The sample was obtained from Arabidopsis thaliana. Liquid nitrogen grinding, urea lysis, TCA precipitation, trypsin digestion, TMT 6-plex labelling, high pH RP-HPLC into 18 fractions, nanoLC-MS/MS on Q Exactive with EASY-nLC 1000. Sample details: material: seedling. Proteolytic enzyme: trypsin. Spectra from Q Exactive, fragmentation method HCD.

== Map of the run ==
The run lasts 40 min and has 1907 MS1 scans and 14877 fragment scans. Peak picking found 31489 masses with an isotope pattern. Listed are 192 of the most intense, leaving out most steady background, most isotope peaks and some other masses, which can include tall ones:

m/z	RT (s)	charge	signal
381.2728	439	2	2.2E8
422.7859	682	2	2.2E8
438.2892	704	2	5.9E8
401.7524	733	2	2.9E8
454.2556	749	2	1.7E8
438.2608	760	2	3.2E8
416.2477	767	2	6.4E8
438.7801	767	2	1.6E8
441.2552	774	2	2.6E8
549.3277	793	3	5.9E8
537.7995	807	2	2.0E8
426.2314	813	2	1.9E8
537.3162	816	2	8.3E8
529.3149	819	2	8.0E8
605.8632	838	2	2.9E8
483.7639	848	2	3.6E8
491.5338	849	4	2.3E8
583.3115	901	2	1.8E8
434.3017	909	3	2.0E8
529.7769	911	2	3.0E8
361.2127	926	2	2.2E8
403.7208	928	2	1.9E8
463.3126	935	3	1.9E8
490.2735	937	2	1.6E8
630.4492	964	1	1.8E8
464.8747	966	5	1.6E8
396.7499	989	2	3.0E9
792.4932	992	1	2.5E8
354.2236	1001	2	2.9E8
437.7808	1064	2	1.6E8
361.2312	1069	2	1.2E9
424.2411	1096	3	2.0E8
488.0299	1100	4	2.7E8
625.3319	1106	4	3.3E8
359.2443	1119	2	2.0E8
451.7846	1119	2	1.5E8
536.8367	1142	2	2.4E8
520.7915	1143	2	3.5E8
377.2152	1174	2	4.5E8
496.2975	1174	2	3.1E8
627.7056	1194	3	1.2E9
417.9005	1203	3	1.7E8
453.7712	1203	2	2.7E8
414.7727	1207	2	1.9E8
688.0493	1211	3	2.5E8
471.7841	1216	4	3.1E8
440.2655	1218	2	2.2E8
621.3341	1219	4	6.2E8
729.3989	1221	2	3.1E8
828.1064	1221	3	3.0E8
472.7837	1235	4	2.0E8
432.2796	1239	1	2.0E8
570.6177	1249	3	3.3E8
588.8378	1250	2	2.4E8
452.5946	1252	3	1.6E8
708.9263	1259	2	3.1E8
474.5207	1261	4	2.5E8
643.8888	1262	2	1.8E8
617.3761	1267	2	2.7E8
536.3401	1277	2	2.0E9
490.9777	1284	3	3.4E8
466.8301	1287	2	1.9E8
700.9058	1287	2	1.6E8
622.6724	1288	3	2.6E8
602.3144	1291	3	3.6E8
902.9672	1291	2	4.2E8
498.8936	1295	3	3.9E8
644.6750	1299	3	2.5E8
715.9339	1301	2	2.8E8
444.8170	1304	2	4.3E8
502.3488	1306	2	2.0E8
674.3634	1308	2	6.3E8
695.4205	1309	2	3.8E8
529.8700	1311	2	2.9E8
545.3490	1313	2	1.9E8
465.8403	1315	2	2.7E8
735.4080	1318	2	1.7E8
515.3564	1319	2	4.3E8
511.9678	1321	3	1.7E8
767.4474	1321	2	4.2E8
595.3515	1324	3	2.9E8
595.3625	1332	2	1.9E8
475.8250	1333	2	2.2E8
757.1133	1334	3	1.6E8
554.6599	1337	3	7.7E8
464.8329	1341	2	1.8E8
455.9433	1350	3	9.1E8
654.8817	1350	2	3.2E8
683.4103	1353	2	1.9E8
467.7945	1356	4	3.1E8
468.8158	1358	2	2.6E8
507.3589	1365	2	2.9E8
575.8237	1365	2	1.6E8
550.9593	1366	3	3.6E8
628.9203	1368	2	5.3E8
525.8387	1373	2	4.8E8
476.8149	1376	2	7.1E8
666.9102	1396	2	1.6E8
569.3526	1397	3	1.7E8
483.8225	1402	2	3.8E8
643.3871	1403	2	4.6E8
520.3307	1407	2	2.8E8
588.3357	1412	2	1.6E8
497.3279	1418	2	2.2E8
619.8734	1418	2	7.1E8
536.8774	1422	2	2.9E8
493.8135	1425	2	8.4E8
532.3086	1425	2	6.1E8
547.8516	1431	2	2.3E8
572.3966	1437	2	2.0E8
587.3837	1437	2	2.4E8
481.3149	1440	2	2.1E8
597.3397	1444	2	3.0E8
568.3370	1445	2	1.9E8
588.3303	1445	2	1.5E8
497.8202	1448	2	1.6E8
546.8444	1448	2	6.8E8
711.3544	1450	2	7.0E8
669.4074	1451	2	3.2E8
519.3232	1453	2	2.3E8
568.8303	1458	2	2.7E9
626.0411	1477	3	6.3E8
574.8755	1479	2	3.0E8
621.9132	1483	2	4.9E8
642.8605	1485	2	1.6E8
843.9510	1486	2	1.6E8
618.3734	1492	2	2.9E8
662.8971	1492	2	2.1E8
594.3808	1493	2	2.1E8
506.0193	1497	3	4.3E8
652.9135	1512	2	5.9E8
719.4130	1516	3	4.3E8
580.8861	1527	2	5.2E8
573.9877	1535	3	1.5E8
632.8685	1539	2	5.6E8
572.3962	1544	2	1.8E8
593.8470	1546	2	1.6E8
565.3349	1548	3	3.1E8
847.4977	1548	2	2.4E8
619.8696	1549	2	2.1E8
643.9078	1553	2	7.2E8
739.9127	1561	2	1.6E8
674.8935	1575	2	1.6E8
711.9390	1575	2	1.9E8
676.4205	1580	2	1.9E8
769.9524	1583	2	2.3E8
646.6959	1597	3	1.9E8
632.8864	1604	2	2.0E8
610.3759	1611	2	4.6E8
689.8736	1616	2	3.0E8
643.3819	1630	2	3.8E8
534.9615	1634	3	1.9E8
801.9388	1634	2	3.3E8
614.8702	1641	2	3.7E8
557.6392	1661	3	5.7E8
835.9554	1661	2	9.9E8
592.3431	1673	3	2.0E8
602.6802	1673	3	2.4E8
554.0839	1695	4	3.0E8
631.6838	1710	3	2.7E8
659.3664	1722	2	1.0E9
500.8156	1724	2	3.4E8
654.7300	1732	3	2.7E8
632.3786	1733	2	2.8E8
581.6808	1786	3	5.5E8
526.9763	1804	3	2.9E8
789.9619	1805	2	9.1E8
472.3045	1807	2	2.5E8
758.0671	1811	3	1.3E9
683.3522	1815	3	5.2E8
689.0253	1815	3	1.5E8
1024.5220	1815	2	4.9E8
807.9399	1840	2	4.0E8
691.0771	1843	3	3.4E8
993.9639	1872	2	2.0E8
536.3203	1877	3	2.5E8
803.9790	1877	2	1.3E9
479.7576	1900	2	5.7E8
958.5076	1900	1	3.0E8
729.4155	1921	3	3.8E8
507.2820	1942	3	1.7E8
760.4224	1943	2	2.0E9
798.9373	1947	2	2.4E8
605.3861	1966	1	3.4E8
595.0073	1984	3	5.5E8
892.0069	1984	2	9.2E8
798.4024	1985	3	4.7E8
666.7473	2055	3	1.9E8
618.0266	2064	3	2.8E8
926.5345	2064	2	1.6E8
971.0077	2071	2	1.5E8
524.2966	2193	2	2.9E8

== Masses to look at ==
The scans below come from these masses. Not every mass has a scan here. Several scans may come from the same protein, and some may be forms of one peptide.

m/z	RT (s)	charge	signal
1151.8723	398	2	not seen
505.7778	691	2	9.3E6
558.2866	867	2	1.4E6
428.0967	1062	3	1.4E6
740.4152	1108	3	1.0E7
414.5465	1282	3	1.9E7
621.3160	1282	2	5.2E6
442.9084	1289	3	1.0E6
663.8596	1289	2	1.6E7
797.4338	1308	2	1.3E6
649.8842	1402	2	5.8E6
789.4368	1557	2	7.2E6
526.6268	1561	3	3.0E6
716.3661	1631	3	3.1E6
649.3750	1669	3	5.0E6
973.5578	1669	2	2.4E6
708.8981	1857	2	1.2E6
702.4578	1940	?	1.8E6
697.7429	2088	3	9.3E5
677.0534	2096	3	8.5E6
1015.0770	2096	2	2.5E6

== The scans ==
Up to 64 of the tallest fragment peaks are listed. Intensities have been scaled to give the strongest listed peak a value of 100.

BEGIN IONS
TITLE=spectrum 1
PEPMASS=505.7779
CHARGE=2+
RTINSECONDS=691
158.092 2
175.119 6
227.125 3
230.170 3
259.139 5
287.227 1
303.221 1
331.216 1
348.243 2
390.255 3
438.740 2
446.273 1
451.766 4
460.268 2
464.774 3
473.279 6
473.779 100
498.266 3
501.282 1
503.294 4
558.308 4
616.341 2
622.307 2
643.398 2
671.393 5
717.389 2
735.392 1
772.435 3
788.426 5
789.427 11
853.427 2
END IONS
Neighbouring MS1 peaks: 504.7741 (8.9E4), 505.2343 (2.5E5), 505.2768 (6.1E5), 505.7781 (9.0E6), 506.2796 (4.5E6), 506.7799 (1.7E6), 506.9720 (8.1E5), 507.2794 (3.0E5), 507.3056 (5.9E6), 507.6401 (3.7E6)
Explained peaks:
y1 175.119
y4 446.273
b1 331.216
b4 622.307
b5 735.392
y1-NH3 158.092
y2-NH3 259.139
y6-CH4SO 616.341
b4-CH4SO 558.308
b5-CH4SO 671.393
b5-H2O 717.389
b6-CH4SO 772.435
a1 303.221
a2 390.255
p-CH4SO++ 473.779
intact tag 230.170
Rank 1: [TMT6plex]-TSM[Oxidation]GLTR [90%]
Source protein: phosphoglucomutase (alpha-D-glucose-1,6-bisphosphate-dependent) (AT9943_LOCUS5174, A0A7G2E3S3)

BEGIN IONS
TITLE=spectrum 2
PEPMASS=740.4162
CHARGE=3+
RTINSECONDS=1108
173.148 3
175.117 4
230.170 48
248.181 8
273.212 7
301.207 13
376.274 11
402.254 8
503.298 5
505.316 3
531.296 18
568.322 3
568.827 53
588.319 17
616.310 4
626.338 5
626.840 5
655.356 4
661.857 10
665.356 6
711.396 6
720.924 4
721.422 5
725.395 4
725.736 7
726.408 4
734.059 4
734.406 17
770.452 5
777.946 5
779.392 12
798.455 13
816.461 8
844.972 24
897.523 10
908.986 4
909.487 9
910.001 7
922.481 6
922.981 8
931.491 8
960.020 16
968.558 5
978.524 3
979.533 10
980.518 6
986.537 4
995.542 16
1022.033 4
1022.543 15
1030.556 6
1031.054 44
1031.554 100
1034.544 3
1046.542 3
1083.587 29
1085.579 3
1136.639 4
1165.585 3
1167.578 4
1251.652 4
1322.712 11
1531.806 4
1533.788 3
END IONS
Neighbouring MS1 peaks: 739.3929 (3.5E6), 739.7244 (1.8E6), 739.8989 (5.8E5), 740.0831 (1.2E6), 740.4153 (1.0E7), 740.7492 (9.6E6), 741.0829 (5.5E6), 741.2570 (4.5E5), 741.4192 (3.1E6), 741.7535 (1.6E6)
Explained peaks:
y1 376.274
y2 505.316
y4 779.392
y5 1136.639
y5++ 568.827
y6++ 626.338
y7 1322.712
y7++ 661.857
y8++ 711.396
y10++ 816.461
y11++ 844.972
y12++ 909.487
y13++ 960.020
b1 301.207
b2 402.254
b3 531.296
b4 588.319
b6 798.455
b7 897.523
b8 968.558
b9 1083.587
b10++ 720.924
b11++ 777.946
b13++ 922.481
a1 273.212
a3 503.298
p-H2O+++ 734.406
intact tag 230.170
y6++ isotope 626.840
b10++ isotope 721.422
b13++ isotope 922.981
Rank 1: [TMT6plex]-ATEGPIVADK[TMT6plex]NC[Carbamidomethyl]EK[TMT6plex] [99%]
Source protein: Proteasome subunit beta type-7-A (PBB1, O23710) (or a close relative)

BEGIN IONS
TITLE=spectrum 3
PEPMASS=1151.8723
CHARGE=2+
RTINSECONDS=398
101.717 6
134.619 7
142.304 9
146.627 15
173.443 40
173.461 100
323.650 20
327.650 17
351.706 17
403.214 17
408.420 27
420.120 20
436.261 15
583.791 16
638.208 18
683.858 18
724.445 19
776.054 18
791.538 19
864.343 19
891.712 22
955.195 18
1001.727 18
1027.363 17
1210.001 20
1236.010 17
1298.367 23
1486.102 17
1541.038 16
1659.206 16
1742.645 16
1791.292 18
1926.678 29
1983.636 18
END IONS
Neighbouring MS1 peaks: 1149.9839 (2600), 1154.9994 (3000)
Explained peaks: no ion series assigned
Rank 1: not identified

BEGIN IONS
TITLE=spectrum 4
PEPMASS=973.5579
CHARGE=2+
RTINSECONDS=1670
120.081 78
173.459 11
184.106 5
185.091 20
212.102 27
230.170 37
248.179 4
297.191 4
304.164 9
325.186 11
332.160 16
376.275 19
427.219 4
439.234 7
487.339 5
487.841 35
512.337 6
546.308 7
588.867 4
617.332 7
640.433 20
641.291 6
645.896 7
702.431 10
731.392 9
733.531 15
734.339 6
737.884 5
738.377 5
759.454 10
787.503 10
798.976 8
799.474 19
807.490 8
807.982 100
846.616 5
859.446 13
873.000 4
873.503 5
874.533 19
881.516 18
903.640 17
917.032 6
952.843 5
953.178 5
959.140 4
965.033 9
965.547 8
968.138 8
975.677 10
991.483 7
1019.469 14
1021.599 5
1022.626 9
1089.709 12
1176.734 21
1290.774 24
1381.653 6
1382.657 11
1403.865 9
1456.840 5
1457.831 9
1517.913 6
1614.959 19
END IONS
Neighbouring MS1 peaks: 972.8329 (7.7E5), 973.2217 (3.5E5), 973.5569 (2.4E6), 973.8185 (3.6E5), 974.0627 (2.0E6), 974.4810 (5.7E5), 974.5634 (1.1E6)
Explained peaks:
y1 376.275
y2 733.531
y3 846.616
y4 903.640
y6 1089.709
y7 1176.734
y7++ 588.867
y8 1290.774
y8++ 645.896
y9 1403.865
y9++ 702.431
y10 1517.913
y10++ 759.454
y11 1614.959
y11++ 807.982
y12++ 881.516
y13++ 917.032
b2 185.091
b3 332.160
y11-H2O++ 798.976
y11-NH3++ 799.474
y12-NH3++ 873.000
a3 304.164
p-NH3++ 965.033
int. PN-CO 184.106
int. PN 212.102
int. PNL 325.186
int. PNLNSD 641.291
Imm-F 120.081
intact tag 230.170
y12-NH3++ isotope 873.503
Rank 1: [Acetyl]-AAFPNLNSDAGLK[TMT6plex]K[TMT6plex] [99%]
Source protein: Elongation factor 1-delta 1 (At1g30230, P48006)

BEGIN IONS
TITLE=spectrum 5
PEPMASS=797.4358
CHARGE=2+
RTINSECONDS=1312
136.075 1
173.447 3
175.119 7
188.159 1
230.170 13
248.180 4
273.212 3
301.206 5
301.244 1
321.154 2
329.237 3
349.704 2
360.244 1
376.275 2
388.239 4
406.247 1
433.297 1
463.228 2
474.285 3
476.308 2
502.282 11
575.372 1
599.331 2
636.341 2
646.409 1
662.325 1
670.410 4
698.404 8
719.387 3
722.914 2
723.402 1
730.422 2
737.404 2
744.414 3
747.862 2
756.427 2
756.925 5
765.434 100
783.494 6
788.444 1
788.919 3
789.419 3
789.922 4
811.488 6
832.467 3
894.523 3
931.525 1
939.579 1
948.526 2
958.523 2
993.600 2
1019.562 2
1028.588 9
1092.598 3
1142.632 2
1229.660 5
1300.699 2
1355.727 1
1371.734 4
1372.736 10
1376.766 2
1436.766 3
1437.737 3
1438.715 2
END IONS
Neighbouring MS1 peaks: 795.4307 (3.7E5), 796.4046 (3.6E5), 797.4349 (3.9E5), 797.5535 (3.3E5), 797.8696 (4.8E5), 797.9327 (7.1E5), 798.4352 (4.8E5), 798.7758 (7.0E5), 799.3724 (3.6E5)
Explained peaks:
y1 175.119
y5 636.341
y9 1092.598
b1 301.206
b2 388.239
b3 502.282
b4 599.331
b5 698.404
b6 811.488
b7 958.523
y2-NH3 321.154
y6-CH4SO 719.387
y7-CH4SO 832.467
y9-CH4SO 1028.588
y10-CH4SO 1142.632
y11-CH4SO 1229.660
b7-CH4SO 894.523
a1 273.212
a2 360.244
a3 474.285
a5 670.410
a6 783.494
p-CH4SO++ 765.434
p-NH3++ 788.919
Imm-Y 136.075
intact tag 230.170
p-NH3++ isotope 789.419
p-NH3++ 2nd isotope 789.922
Rank 1: [TMT6plex]-ASNPVIM[Oxidation]VQAYR [99%]
Source protein: 4-hydroxy-3-methylbut-2-en-1-yl diphosphate synthase (ferredoxin), chloroplastic (ISPG, F4K0E8)

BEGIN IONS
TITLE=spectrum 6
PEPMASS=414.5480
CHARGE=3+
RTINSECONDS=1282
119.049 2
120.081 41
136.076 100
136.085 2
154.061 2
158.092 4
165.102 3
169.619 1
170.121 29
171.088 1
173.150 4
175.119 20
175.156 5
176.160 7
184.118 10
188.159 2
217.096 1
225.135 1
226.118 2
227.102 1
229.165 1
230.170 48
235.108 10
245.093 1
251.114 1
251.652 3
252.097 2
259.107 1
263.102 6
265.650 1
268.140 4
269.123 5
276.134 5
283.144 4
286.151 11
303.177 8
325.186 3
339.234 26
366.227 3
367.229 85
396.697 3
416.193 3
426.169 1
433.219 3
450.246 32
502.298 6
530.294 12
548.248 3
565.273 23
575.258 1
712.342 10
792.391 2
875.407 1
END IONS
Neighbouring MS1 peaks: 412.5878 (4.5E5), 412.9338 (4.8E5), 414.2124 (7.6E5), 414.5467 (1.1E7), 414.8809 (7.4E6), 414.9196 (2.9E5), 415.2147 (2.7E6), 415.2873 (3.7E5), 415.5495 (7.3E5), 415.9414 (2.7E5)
Explained peaks:
y1 175.119
y2 303.177
y3 450.246
y4 565.273
y4++ 283.144
y5 712.342
y6 875.407
b1 367.229
b1++ 184.118
b2 530.294
b2++ 265.650
b4 792.391
b4++ 396.697
y1-NH3 158.092
y2-NH3 286.151
y3-NH3 433.219
y4-NH3 548.248
a1 339.234
a2 502.298
int. FD-CO 235.108
int. FD 263.102
int. FQ 276.134
int. YFD 426.169
Imm-F 120.081
Imm-Y 136.076
intact tag 230.170
Rank 1: [TMT6plex]-HYFDFQR [99%]
Source protein: 4-hydroxy-3-methylbut-2-en-1-yl diphosphate synthase (ferredoxin), chloroplastic (ISPG, F4K0E8)

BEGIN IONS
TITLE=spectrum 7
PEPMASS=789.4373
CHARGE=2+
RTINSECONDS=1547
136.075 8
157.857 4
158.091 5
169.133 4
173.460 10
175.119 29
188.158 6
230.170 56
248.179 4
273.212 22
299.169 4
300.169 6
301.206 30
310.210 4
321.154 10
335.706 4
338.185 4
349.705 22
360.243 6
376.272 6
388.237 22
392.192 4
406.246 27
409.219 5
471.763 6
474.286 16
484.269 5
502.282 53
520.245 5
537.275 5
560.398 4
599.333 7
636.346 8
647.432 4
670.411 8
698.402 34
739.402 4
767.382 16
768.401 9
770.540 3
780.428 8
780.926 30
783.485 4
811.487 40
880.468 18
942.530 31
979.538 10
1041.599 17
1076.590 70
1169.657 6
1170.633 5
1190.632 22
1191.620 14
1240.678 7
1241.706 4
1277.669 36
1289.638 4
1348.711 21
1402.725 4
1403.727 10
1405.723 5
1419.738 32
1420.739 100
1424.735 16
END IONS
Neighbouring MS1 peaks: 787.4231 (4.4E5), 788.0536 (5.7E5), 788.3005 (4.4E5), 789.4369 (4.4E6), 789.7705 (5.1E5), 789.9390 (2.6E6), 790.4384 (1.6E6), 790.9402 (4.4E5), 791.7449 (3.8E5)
Compared with scan 5, the neutral mass is about 16.00 Da lighter. The peaks in common include that scan's b1, b2, b3, b4, b5, b6, y1 and y5. Shifted by that mass: that scan's b7 to 942.530, y9 to 1076.590.
Explained peaks:
y1 175.119
y2 338.185
y3 409.219
y4 537.275
y5 636.346
y6 767.382
y7 880.468
y8 979.538
y9 1076.590
y10 1190.632
y11 1277.669
b1 301.206
b2 388.237
b3 502.282
b4 599.333
b5 698.402
b6 811.487
b7 942.530
b8 1041.599
b9 1169.657
b10 1240.678
y1-NH3 158.091
y2-NH3 321.154
y3-NH3 392.192
y4-NH3 520.245
b3-H2O 484.269
a1 273.212
a2 360.243
a3 474.286
a5 670.411
p-H2O++ 780.428
p-NH3++ 780.926
int. VQA 299.169
int. PVI 310.210
Imm-Y 136.075
intact tag 230.170
Rank 1: [TMT6plex]-ASNPVIMVQAYR [99%]
Source protein: 4-hydroxy-3-methylbut-2-en-1-yl diphosphate synthase (ferredoxin), chloroplastic (ISPG, F4K0E8)

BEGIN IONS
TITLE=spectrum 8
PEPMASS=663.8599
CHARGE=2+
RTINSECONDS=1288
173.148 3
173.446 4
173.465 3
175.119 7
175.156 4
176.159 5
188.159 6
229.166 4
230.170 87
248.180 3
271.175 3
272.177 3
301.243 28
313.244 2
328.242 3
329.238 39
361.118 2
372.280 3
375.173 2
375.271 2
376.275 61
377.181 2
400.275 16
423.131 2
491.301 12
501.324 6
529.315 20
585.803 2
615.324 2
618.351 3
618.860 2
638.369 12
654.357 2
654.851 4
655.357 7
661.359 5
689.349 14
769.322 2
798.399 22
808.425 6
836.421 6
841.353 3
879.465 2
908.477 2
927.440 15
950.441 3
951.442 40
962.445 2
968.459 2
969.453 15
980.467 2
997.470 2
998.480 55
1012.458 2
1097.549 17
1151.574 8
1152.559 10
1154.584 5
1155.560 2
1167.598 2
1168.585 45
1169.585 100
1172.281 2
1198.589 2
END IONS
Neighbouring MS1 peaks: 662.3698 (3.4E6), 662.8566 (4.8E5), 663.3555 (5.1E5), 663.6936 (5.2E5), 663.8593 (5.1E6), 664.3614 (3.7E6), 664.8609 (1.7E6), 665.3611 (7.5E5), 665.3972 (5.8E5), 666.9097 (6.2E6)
Explained peaks:
y1 376.275
y2 491.301
y3 638.369
y4 798.399
y5 927.440
y6 998.480
b1 329.238
b2 400.275
b3 529.315
b4 689.349
b5 836.421
b6 951.442
y6-H2O 980.467
a1 301.243
a2 372.280
a3 501.324
a5 808.425
p-H2O++ 654.851
int. AEC[Carbamidomethyl] 361.118
int. C[Carbamidomethyl]FD 423.131
intact tag 230.170
Rank 1: [TMT6plex]-VAEC[Carbamidomethyl]FDK[TMT6plex] [99%]
Source protein: 4-hydroxy-3-methylbut-2-en-1-yl diphosphate synthase (ferredoxin), chloroplastic (ISPG, F4K0E8)

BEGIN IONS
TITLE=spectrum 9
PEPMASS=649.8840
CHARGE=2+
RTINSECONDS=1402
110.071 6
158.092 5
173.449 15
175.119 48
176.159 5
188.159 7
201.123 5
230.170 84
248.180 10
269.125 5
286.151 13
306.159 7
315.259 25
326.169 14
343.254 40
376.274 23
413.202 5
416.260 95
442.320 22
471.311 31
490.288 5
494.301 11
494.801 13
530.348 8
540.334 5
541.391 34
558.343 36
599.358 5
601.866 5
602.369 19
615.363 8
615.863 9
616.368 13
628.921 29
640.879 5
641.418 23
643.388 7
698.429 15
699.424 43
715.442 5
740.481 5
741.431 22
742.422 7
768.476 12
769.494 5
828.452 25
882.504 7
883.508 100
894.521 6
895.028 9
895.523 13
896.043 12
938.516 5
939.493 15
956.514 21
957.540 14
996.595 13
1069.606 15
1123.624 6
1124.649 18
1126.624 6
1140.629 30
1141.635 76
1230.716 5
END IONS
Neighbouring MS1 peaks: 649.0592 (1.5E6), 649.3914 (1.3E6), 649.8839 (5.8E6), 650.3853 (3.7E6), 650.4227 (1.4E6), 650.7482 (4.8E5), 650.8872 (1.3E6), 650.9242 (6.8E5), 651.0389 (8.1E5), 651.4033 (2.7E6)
Explained peaks:
y1 175.119
y3 416.260
y6 741.431
y7 828.452
y8 956.514
b1 343.254
b2 471.311
b3 558.343
b5 768.476
b6 883.508
b7 996.595
b8 1124.649
y1-NH3 158.092
y2-NH3 286.151
y8-NH3 939.493
b3-H2O 540.334
a1 315.259
a3 530.348
a5 740.481
p-H2O++ 640.879
int. PID 326.169
int. SPID 413.202
intact tag 230.170
Rank 1: [TMT6plex]-LQSPIDIQR [99%]
Source protein: Alpha carbonic anhydrase 1, chloroplastic (ACA1, O04846)

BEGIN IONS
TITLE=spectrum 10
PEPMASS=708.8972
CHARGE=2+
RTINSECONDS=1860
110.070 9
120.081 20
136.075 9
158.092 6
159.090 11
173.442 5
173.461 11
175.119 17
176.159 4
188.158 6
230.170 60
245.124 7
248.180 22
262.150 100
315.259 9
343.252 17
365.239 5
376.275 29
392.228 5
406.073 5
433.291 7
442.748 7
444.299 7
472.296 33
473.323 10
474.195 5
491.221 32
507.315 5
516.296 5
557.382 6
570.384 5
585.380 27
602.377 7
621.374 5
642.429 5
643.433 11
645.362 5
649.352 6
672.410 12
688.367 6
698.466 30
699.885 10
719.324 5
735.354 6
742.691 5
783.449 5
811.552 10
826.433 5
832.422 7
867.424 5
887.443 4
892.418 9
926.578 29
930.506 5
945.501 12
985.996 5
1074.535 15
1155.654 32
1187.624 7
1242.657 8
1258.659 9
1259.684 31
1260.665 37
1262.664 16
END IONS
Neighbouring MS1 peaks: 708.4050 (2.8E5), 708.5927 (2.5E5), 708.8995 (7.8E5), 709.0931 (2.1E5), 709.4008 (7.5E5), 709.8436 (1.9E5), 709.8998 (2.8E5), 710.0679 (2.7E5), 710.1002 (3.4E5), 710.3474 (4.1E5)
Explained peaks:
y1 175.119
y2 262.150
y4 491.221
y6 719.324
y7 832.422
y8 945.501
y9 1074.535
b1 343.252
b2 472.296
b3 585.380
b4 698.466
b5 811.552
b6 926.578
b8 1155.654
b9 1242.657
y1-NH3 158.092
y2-NH3 245.124
y4-NH3 474.195
a1 315.259
a2 444.299
a3 557.382
p-H2O++ 699.885
intact tag 230.170
Rank 1: [TMT6plex]-LEILLDNDSR [99%]
Source protein: At1g62730 (At1g62730, Q9SI77)

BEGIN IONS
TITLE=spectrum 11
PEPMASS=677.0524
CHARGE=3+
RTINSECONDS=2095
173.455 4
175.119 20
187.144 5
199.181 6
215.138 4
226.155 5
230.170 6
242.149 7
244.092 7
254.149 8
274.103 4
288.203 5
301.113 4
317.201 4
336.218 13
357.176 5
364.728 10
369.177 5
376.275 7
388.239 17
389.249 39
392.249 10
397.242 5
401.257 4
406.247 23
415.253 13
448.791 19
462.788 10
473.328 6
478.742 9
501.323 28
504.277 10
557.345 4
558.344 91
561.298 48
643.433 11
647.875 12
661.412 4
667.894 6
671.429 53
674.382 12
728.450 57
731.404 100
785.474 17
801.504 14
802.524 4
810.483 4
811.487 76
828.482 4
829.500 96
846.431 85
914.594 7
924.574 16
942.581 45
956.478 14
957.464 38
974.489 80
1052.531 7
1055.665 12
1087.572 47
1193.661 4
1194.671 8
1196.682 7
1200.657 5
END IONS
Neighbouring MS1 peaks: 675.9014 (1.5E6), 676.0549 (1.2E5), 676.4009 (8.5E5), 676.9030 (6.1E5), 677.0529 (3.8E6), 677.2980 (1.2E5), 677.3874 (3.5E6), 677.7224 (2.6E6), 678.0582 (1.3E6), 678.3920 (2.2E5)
Explained peaks:
y1 175.119
y2 288.203
y3 389.249
y4 504.277
y5 561.298
y6 674.382
y7 731.404
y8 846.431
y9 974.489
y10 1087.572
y11 1200.657
b1 317.201
b2 388.239
b3 501.323
b4 558.344
b5 671.429
b6 728.450
b7 829.500
b8 942.581
b9 1055.665
y9-H2O 956.478
y9-NH3 957.464
y9-H2O++ 478.742
b7-H2O 811.487
b8-H2O 924.574
a3 473.328
a5 643.433
a7 801.504
int. TL-CO 187.144
int. TL 215.138
int. LQ 242.149
int. QD 244.092
int. GDT 274.103
int. QDG 301.113
int. LQD 357.176
intact tag 230.170
Rank 1: [TMT6plex]-SAIGIGTLLQDGLGDTIR [99%]
Source protein: 4-hydroxy-3-methylbut-2-en-1-yl diphosphate synthase (ferredoxin), chloroplastic (ISPG, F4K0E8)

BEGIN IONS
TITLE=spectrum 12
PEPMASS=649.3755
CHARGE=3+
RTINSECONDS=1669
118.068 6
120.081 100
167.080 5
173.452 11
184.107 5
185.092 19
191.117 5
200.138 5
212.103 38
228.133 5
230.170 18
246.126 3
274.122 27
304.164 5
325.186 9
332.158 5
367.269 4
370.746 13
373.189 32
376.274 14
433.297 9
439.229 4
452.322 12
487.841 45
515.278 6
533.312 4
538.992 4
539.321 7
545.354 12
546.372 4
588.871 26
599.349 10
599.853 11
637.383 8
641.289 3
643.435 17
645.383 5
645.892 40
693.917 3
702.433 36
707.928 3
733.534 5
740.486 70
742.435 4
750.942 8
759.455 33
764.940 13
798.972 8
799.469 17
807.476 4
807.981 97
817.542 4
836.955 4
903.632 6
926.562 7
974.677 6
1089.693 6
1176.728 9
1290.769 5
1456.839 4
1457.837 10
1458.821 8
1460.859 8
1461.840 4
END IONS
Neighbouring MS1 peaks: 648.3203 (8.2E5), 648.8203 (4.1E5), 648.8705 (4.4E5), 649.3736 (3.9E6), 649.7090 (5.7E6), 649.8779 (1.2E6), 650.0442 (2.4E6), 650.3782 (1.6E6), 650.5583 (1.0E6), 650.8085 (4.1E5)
The same neutral mass as scan 4, in a different charge state and at about the same time. Shared peaks include that scan's y6, y7, y7++, y8, y8++, y9++, y10++ and y11++.
Explained peaks:
y1 376.274
y2 733.534
y2++ 367.269
y4 903.632
y4++ 452.322
y5 974.677
y5++ 487.841
y6 1089.693
y6++ 545.354
y7 1176.728
y7++ 588.871
y8 1290.769
y8++ 645.892
y9++ 702.433
y10++ 759.455
y11++ 807.981
y11+++ 538.992
b2 185.092
b3 332.158
y8-NH3++ 637.383
y9-NH3++ 693.917
y10-NH3++ 750.942
y11-H2O++ 798.972
y11-NH3++ 799.469
b2-H2O 167.080
a3 304.164
int. PN-CO 184.107
int. NL-CO 200.138
int. PN 212.103
int. NL 228.133
int. PNL 325.186
int. PNLN 439.229
int. PNLNSD 641.289
Imm-F 120.081
intact tag 230.170
y11+++ isotope 539.321
Rank 1: [Acetyl]-AAFPNLNSDAGLK[TMT6plex]K[TMT6plex] [99%]
Source protein: Elongation factor 1-delta 1 (At1g30230, P48006)

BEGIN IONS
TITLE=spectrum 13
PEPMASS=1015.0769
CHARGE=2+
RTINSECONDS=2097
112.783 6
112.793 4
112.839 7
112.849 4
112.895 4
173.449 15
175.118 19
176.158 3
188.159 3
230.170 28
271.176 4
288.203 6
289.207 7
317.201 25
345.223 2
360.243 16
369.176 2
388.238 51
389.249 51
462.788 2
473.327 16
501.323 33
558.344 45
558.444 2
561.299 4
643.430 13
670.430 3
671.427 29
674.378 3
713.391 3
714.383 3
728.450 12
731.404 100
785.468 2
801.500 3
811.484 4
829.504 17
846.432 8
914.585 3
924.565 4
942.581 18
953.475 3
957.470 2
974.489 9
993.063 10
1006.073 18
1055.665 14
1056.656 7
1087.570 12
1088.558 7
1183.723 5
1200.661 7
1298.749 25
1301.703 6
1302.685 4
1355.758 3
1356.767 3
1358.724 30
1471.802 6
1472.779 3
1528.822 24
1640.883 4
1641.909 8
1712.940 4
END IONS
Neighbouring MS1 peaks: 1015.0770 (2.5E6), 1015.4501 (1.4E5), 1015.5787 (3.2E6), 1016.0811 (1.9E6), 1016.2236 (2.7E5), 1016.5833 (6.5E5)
The same neutral mass as scan 11, at another charge and at about the same time. Shared peaks include scan 11's y3, y5, y6, y7, y8, y9, y10 and y11.
Explained peaks:
y1 175.118
y2 288.203
y3 389.249
y5 561.299
y6 674.378
y7 731.404
y8 846.432
y9 974.489
y10 1087.570
y11 1200.661
y12 1301.703
y13 1358.724
y14 1471.802
y15 1528.822
y16 1641.909
y17 1712.940
b1 317.201
b2 388.238
b3 501.323
b4 558.344
b5 671.427
b6 728.450
b7 829.504
b8 942.581
b9 1055.665
b10 1183.723
b11 1298.749
b12 1355.758
y2-NH3 271.176
y7-H2O 713.391
y7-NH3 714.383
y9-NH3 957.470
b7-H2O 811.484
b8-H2O 924.565
a1 289.207
a2 360.243
a3 473.327
a5 643.430
a7 801.500
a8 914.585
p-H2O++ 1006.073
intact tag 230.170
b12 isotope 1356.767
Rank 1: [TMT6plex]-SAIGIGTLLQDGLGDTIR [99%]
Source protein: 4-hydroxy-3-methylbut-2-en-1-yl diphosphate synthase (ferredoxin), chloroplastic (ISPG, F4K0E8)

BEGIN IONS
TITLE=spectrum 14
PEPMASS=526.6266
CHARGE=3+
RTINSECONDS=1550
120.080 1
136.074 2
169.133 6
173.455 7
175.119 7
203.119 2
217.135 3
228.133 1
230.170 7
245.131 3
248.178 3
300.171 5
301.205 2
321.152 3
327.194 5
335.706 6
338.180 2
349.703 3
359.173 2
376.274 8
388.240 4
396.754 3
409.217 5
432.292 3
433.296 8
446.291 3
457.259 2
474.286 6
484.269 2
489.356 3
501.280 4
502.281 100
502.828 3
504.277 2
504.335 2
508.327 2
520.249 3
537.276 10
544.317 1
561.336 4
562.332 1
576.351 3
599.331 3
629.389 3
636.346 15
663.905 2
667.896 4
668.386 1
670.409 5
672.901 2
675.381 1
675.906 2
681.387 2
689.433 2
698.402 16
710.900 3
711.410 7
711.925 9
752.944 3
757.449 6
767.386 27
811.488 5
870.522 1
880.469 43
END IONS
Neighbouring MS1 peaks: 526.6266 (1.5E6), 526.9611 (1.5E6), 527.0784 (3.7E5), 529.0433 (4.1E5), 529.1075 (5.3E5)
Same neutral mass as scan 7, at another charge and at about the same time. The peaks in common include that scan's b6, y1, y2, y3, y4, y5, y6 and y7.
Explained peaks:
y1 175.119
y2 338.180
y3 409.217
y4 537.276
y5 636.346
y6 767.386
y7 880.469
b1 301.205
b2 388.240
b3 502.281
b4 599.331
b5 698.402
b6 811.488
y2-NH3 321.152
y4-NH3 520.249
b3-H2O 484.269
a3 474.286
a5 670.409
int. IM-CO 217.135
int. VQ 228.133
int. IM 245.131
int. MVQ 359.173
Imm-Y 136.074
intact tag 230.170
Rank 1: [TMT6plex]-ASNPVIMVQAYR [99%]
Source protein: 4-hydroxy-3-methylbut-2-en-1-yl diphosphate synthase (ferredoxin), chloroplastic (ISPG, F4K0E8)

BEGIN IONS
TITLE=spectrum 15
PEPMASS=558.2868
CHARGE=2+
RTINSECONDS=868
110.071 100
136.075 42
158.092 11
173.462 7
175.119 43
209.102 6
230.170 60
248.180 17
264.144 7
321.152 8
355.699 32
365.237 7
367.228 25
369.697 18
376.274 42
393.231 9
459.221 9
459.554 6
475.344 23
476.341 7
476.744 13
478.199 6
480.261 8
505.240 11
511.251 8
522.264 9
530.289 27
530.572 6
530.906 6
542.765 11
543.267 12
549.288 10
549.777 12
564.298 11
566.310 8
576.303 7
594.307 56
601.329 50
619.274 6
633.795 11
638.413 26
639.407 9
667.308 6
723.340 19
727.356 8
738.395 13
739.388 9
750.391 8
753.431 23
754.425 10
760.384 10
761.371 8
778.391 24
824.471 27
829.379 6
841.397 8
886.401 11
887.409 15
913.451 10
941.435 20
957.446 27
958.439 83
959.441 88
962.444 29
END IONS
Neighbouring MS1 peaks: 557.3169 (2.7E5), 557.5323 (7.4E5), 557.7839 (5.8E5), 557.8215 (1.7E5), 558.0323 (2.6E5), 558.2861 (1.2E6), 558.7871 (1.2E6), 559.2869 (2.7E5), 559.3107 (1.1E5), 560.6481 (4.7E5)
Explained peaks:
y1 175.119
y4 522.264
y6 723.340
b1 393.231
b2 480.261
b3 594.307
b5 778.391
y1-NH3 158.092
y2-NH3 321.152
y4-NH3 505.240
y5-NH3 619.274
b3-H2O 576.303
b5-H2O 760.384
b5-NH3 761.371
a1 365.237
a3 566.310
a5 750.391
p-NH3++ 549.777
Imm-Y 136.075
intact tag 230.170
Rank 1: [TMT6plex]-YSNPSYR [60%]
Source protein: DUF1365 family protein (Q8L8W2), if the peptide is right

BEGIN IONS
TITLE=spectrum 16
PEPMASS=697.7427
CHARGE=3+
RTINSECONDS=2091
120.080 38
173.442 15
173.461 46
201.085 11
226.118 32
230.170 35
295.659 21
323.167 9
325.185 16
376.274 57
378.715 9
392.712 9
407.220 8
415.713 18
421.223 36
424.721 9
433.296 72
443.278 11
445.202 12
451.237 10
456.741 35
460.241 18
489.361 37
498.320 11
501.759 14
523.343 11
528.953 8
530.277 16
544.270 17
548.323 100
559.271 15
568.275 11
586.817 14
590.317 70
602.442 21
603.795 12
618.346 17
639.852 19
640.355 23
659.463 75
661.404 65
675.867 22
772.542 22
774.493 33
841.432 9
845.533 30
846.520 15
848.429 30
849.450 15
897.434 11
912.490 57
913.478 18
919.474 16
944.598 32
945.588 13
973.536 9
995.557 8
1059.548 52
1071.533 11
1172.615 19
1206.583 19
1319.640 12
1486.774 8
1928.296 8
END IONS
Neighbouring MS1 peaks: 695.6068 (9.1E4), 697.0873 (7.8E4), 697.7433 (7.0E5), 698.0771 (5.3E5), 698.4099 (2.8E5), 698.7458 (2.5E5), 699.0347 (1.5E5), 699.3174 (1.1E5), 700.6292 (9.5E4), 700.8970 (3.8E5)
Explained peaks:
y1 376.274
y2 489.361
y3 602.442
y4 659.463
y5 772.542
b4 618.346
b6 848.429
b7 919.474
b10 1206.583
intact tag 230.170
Rank 1: [TMT6plex]-GIAM[Oxidation]TEATDALIGLIK[TMT6plex] [99%]
Source protein: 4-hydroxy-3-methylbut-2-en-1-yl diphosphate synthase (ferredoxin), chloroplastic (ISPG, F4K0E8)

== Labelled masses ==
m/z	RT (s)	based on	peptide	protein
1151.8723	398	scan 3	no label	-
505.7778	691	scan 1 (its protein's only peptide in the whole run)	[TMT6plex]-TSM[Oxidation]GLTR	phosphoglucomutase (alpha-D-glucose-1,6-bisphosphate-dependent) (A0A7G2E3S3) (rests on one peptide)
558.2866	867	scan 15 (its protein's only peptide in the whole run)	[TMT6plex]-YSNPSYR (uncertain)	DUF1365 family protein (Q8L8W2), if the peptide is right (rests on one peptide)
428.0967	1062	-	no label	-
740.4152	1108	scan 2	[TMT6plex]-ATEGPIVADK[TMT6plex]NC[Carbamidomethyl]EK[TMT6plex]	PBB1 (or a close relative)
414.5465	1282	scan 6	[TMT6plex]-HYFDFQR	ISPG
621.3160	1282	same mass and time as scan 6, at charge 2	[TMT6plex]-HYFDFQR	ISPG
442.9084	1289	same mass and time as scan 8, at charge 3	[TMT6plex]-VAEC[Carbamidomethyl]FDK[TMT6plex]	ISPG
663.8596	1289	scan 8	[TMT6plex]-VAEC[Carbamidomethyl]FDK[TMT6plex]	ISPG
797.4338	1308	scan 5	[TMT6plex]-ASNPVIM[Oxidation]VQAYR	ISPG
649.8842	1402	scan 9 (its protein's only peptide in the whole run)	[TMT6plex]-LQSPIDIQR	ACA1 (rests on one peptide)
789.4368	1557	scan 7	[TMT6plex]-ASNPVIMVQAYR	ISPG
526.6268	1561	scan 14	[TMT6plex]-ASNPVIMVQAYR	ISPG
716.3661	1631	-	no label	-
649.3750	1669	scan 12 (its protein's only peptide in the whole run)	[Acetyl]-AAFPNLNSDAGLK[TMT6plex]K[TMT6plex]	At1g30230 (rests on one peptide)
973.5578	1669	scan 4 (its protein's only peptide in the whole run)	[Acetyl]-AAFPNLNSDAGLK[TMT6plex]K[TMT6plex]	At1g30230 (rests on one peptide)
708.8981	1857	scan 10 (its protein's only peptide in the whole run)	[TMT6plex]-LEILLDNDSR	At1g62730 (Q9SI77) (rests on one peptide)
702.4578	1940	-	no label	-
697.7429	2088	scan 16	[TMT6plex]-GIAM[Oxidation]TEATDALIGLIK[TMT6plex]	ISPG
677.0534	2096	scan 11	[TMT6plex]-SAIGIGTLLQDGLGDTIR	ISPG
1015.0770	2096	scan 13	[TMT6plex]-SAIGIGTLLQDGLGDTIR	ISPG

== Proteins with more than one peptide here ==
- Scans 5, 6, 7, 8, 11, 13, 14 and 16: 5 peptides of 4-hydroxy-3-methylbut-2-en-1-yl diphosphate synthase (ferredoxin), chloroplastic (ISPG, F4K0E8). These scans cover residues 177-183, 282-293, 325-342, 382-388 and 713-728 of its 741 residues.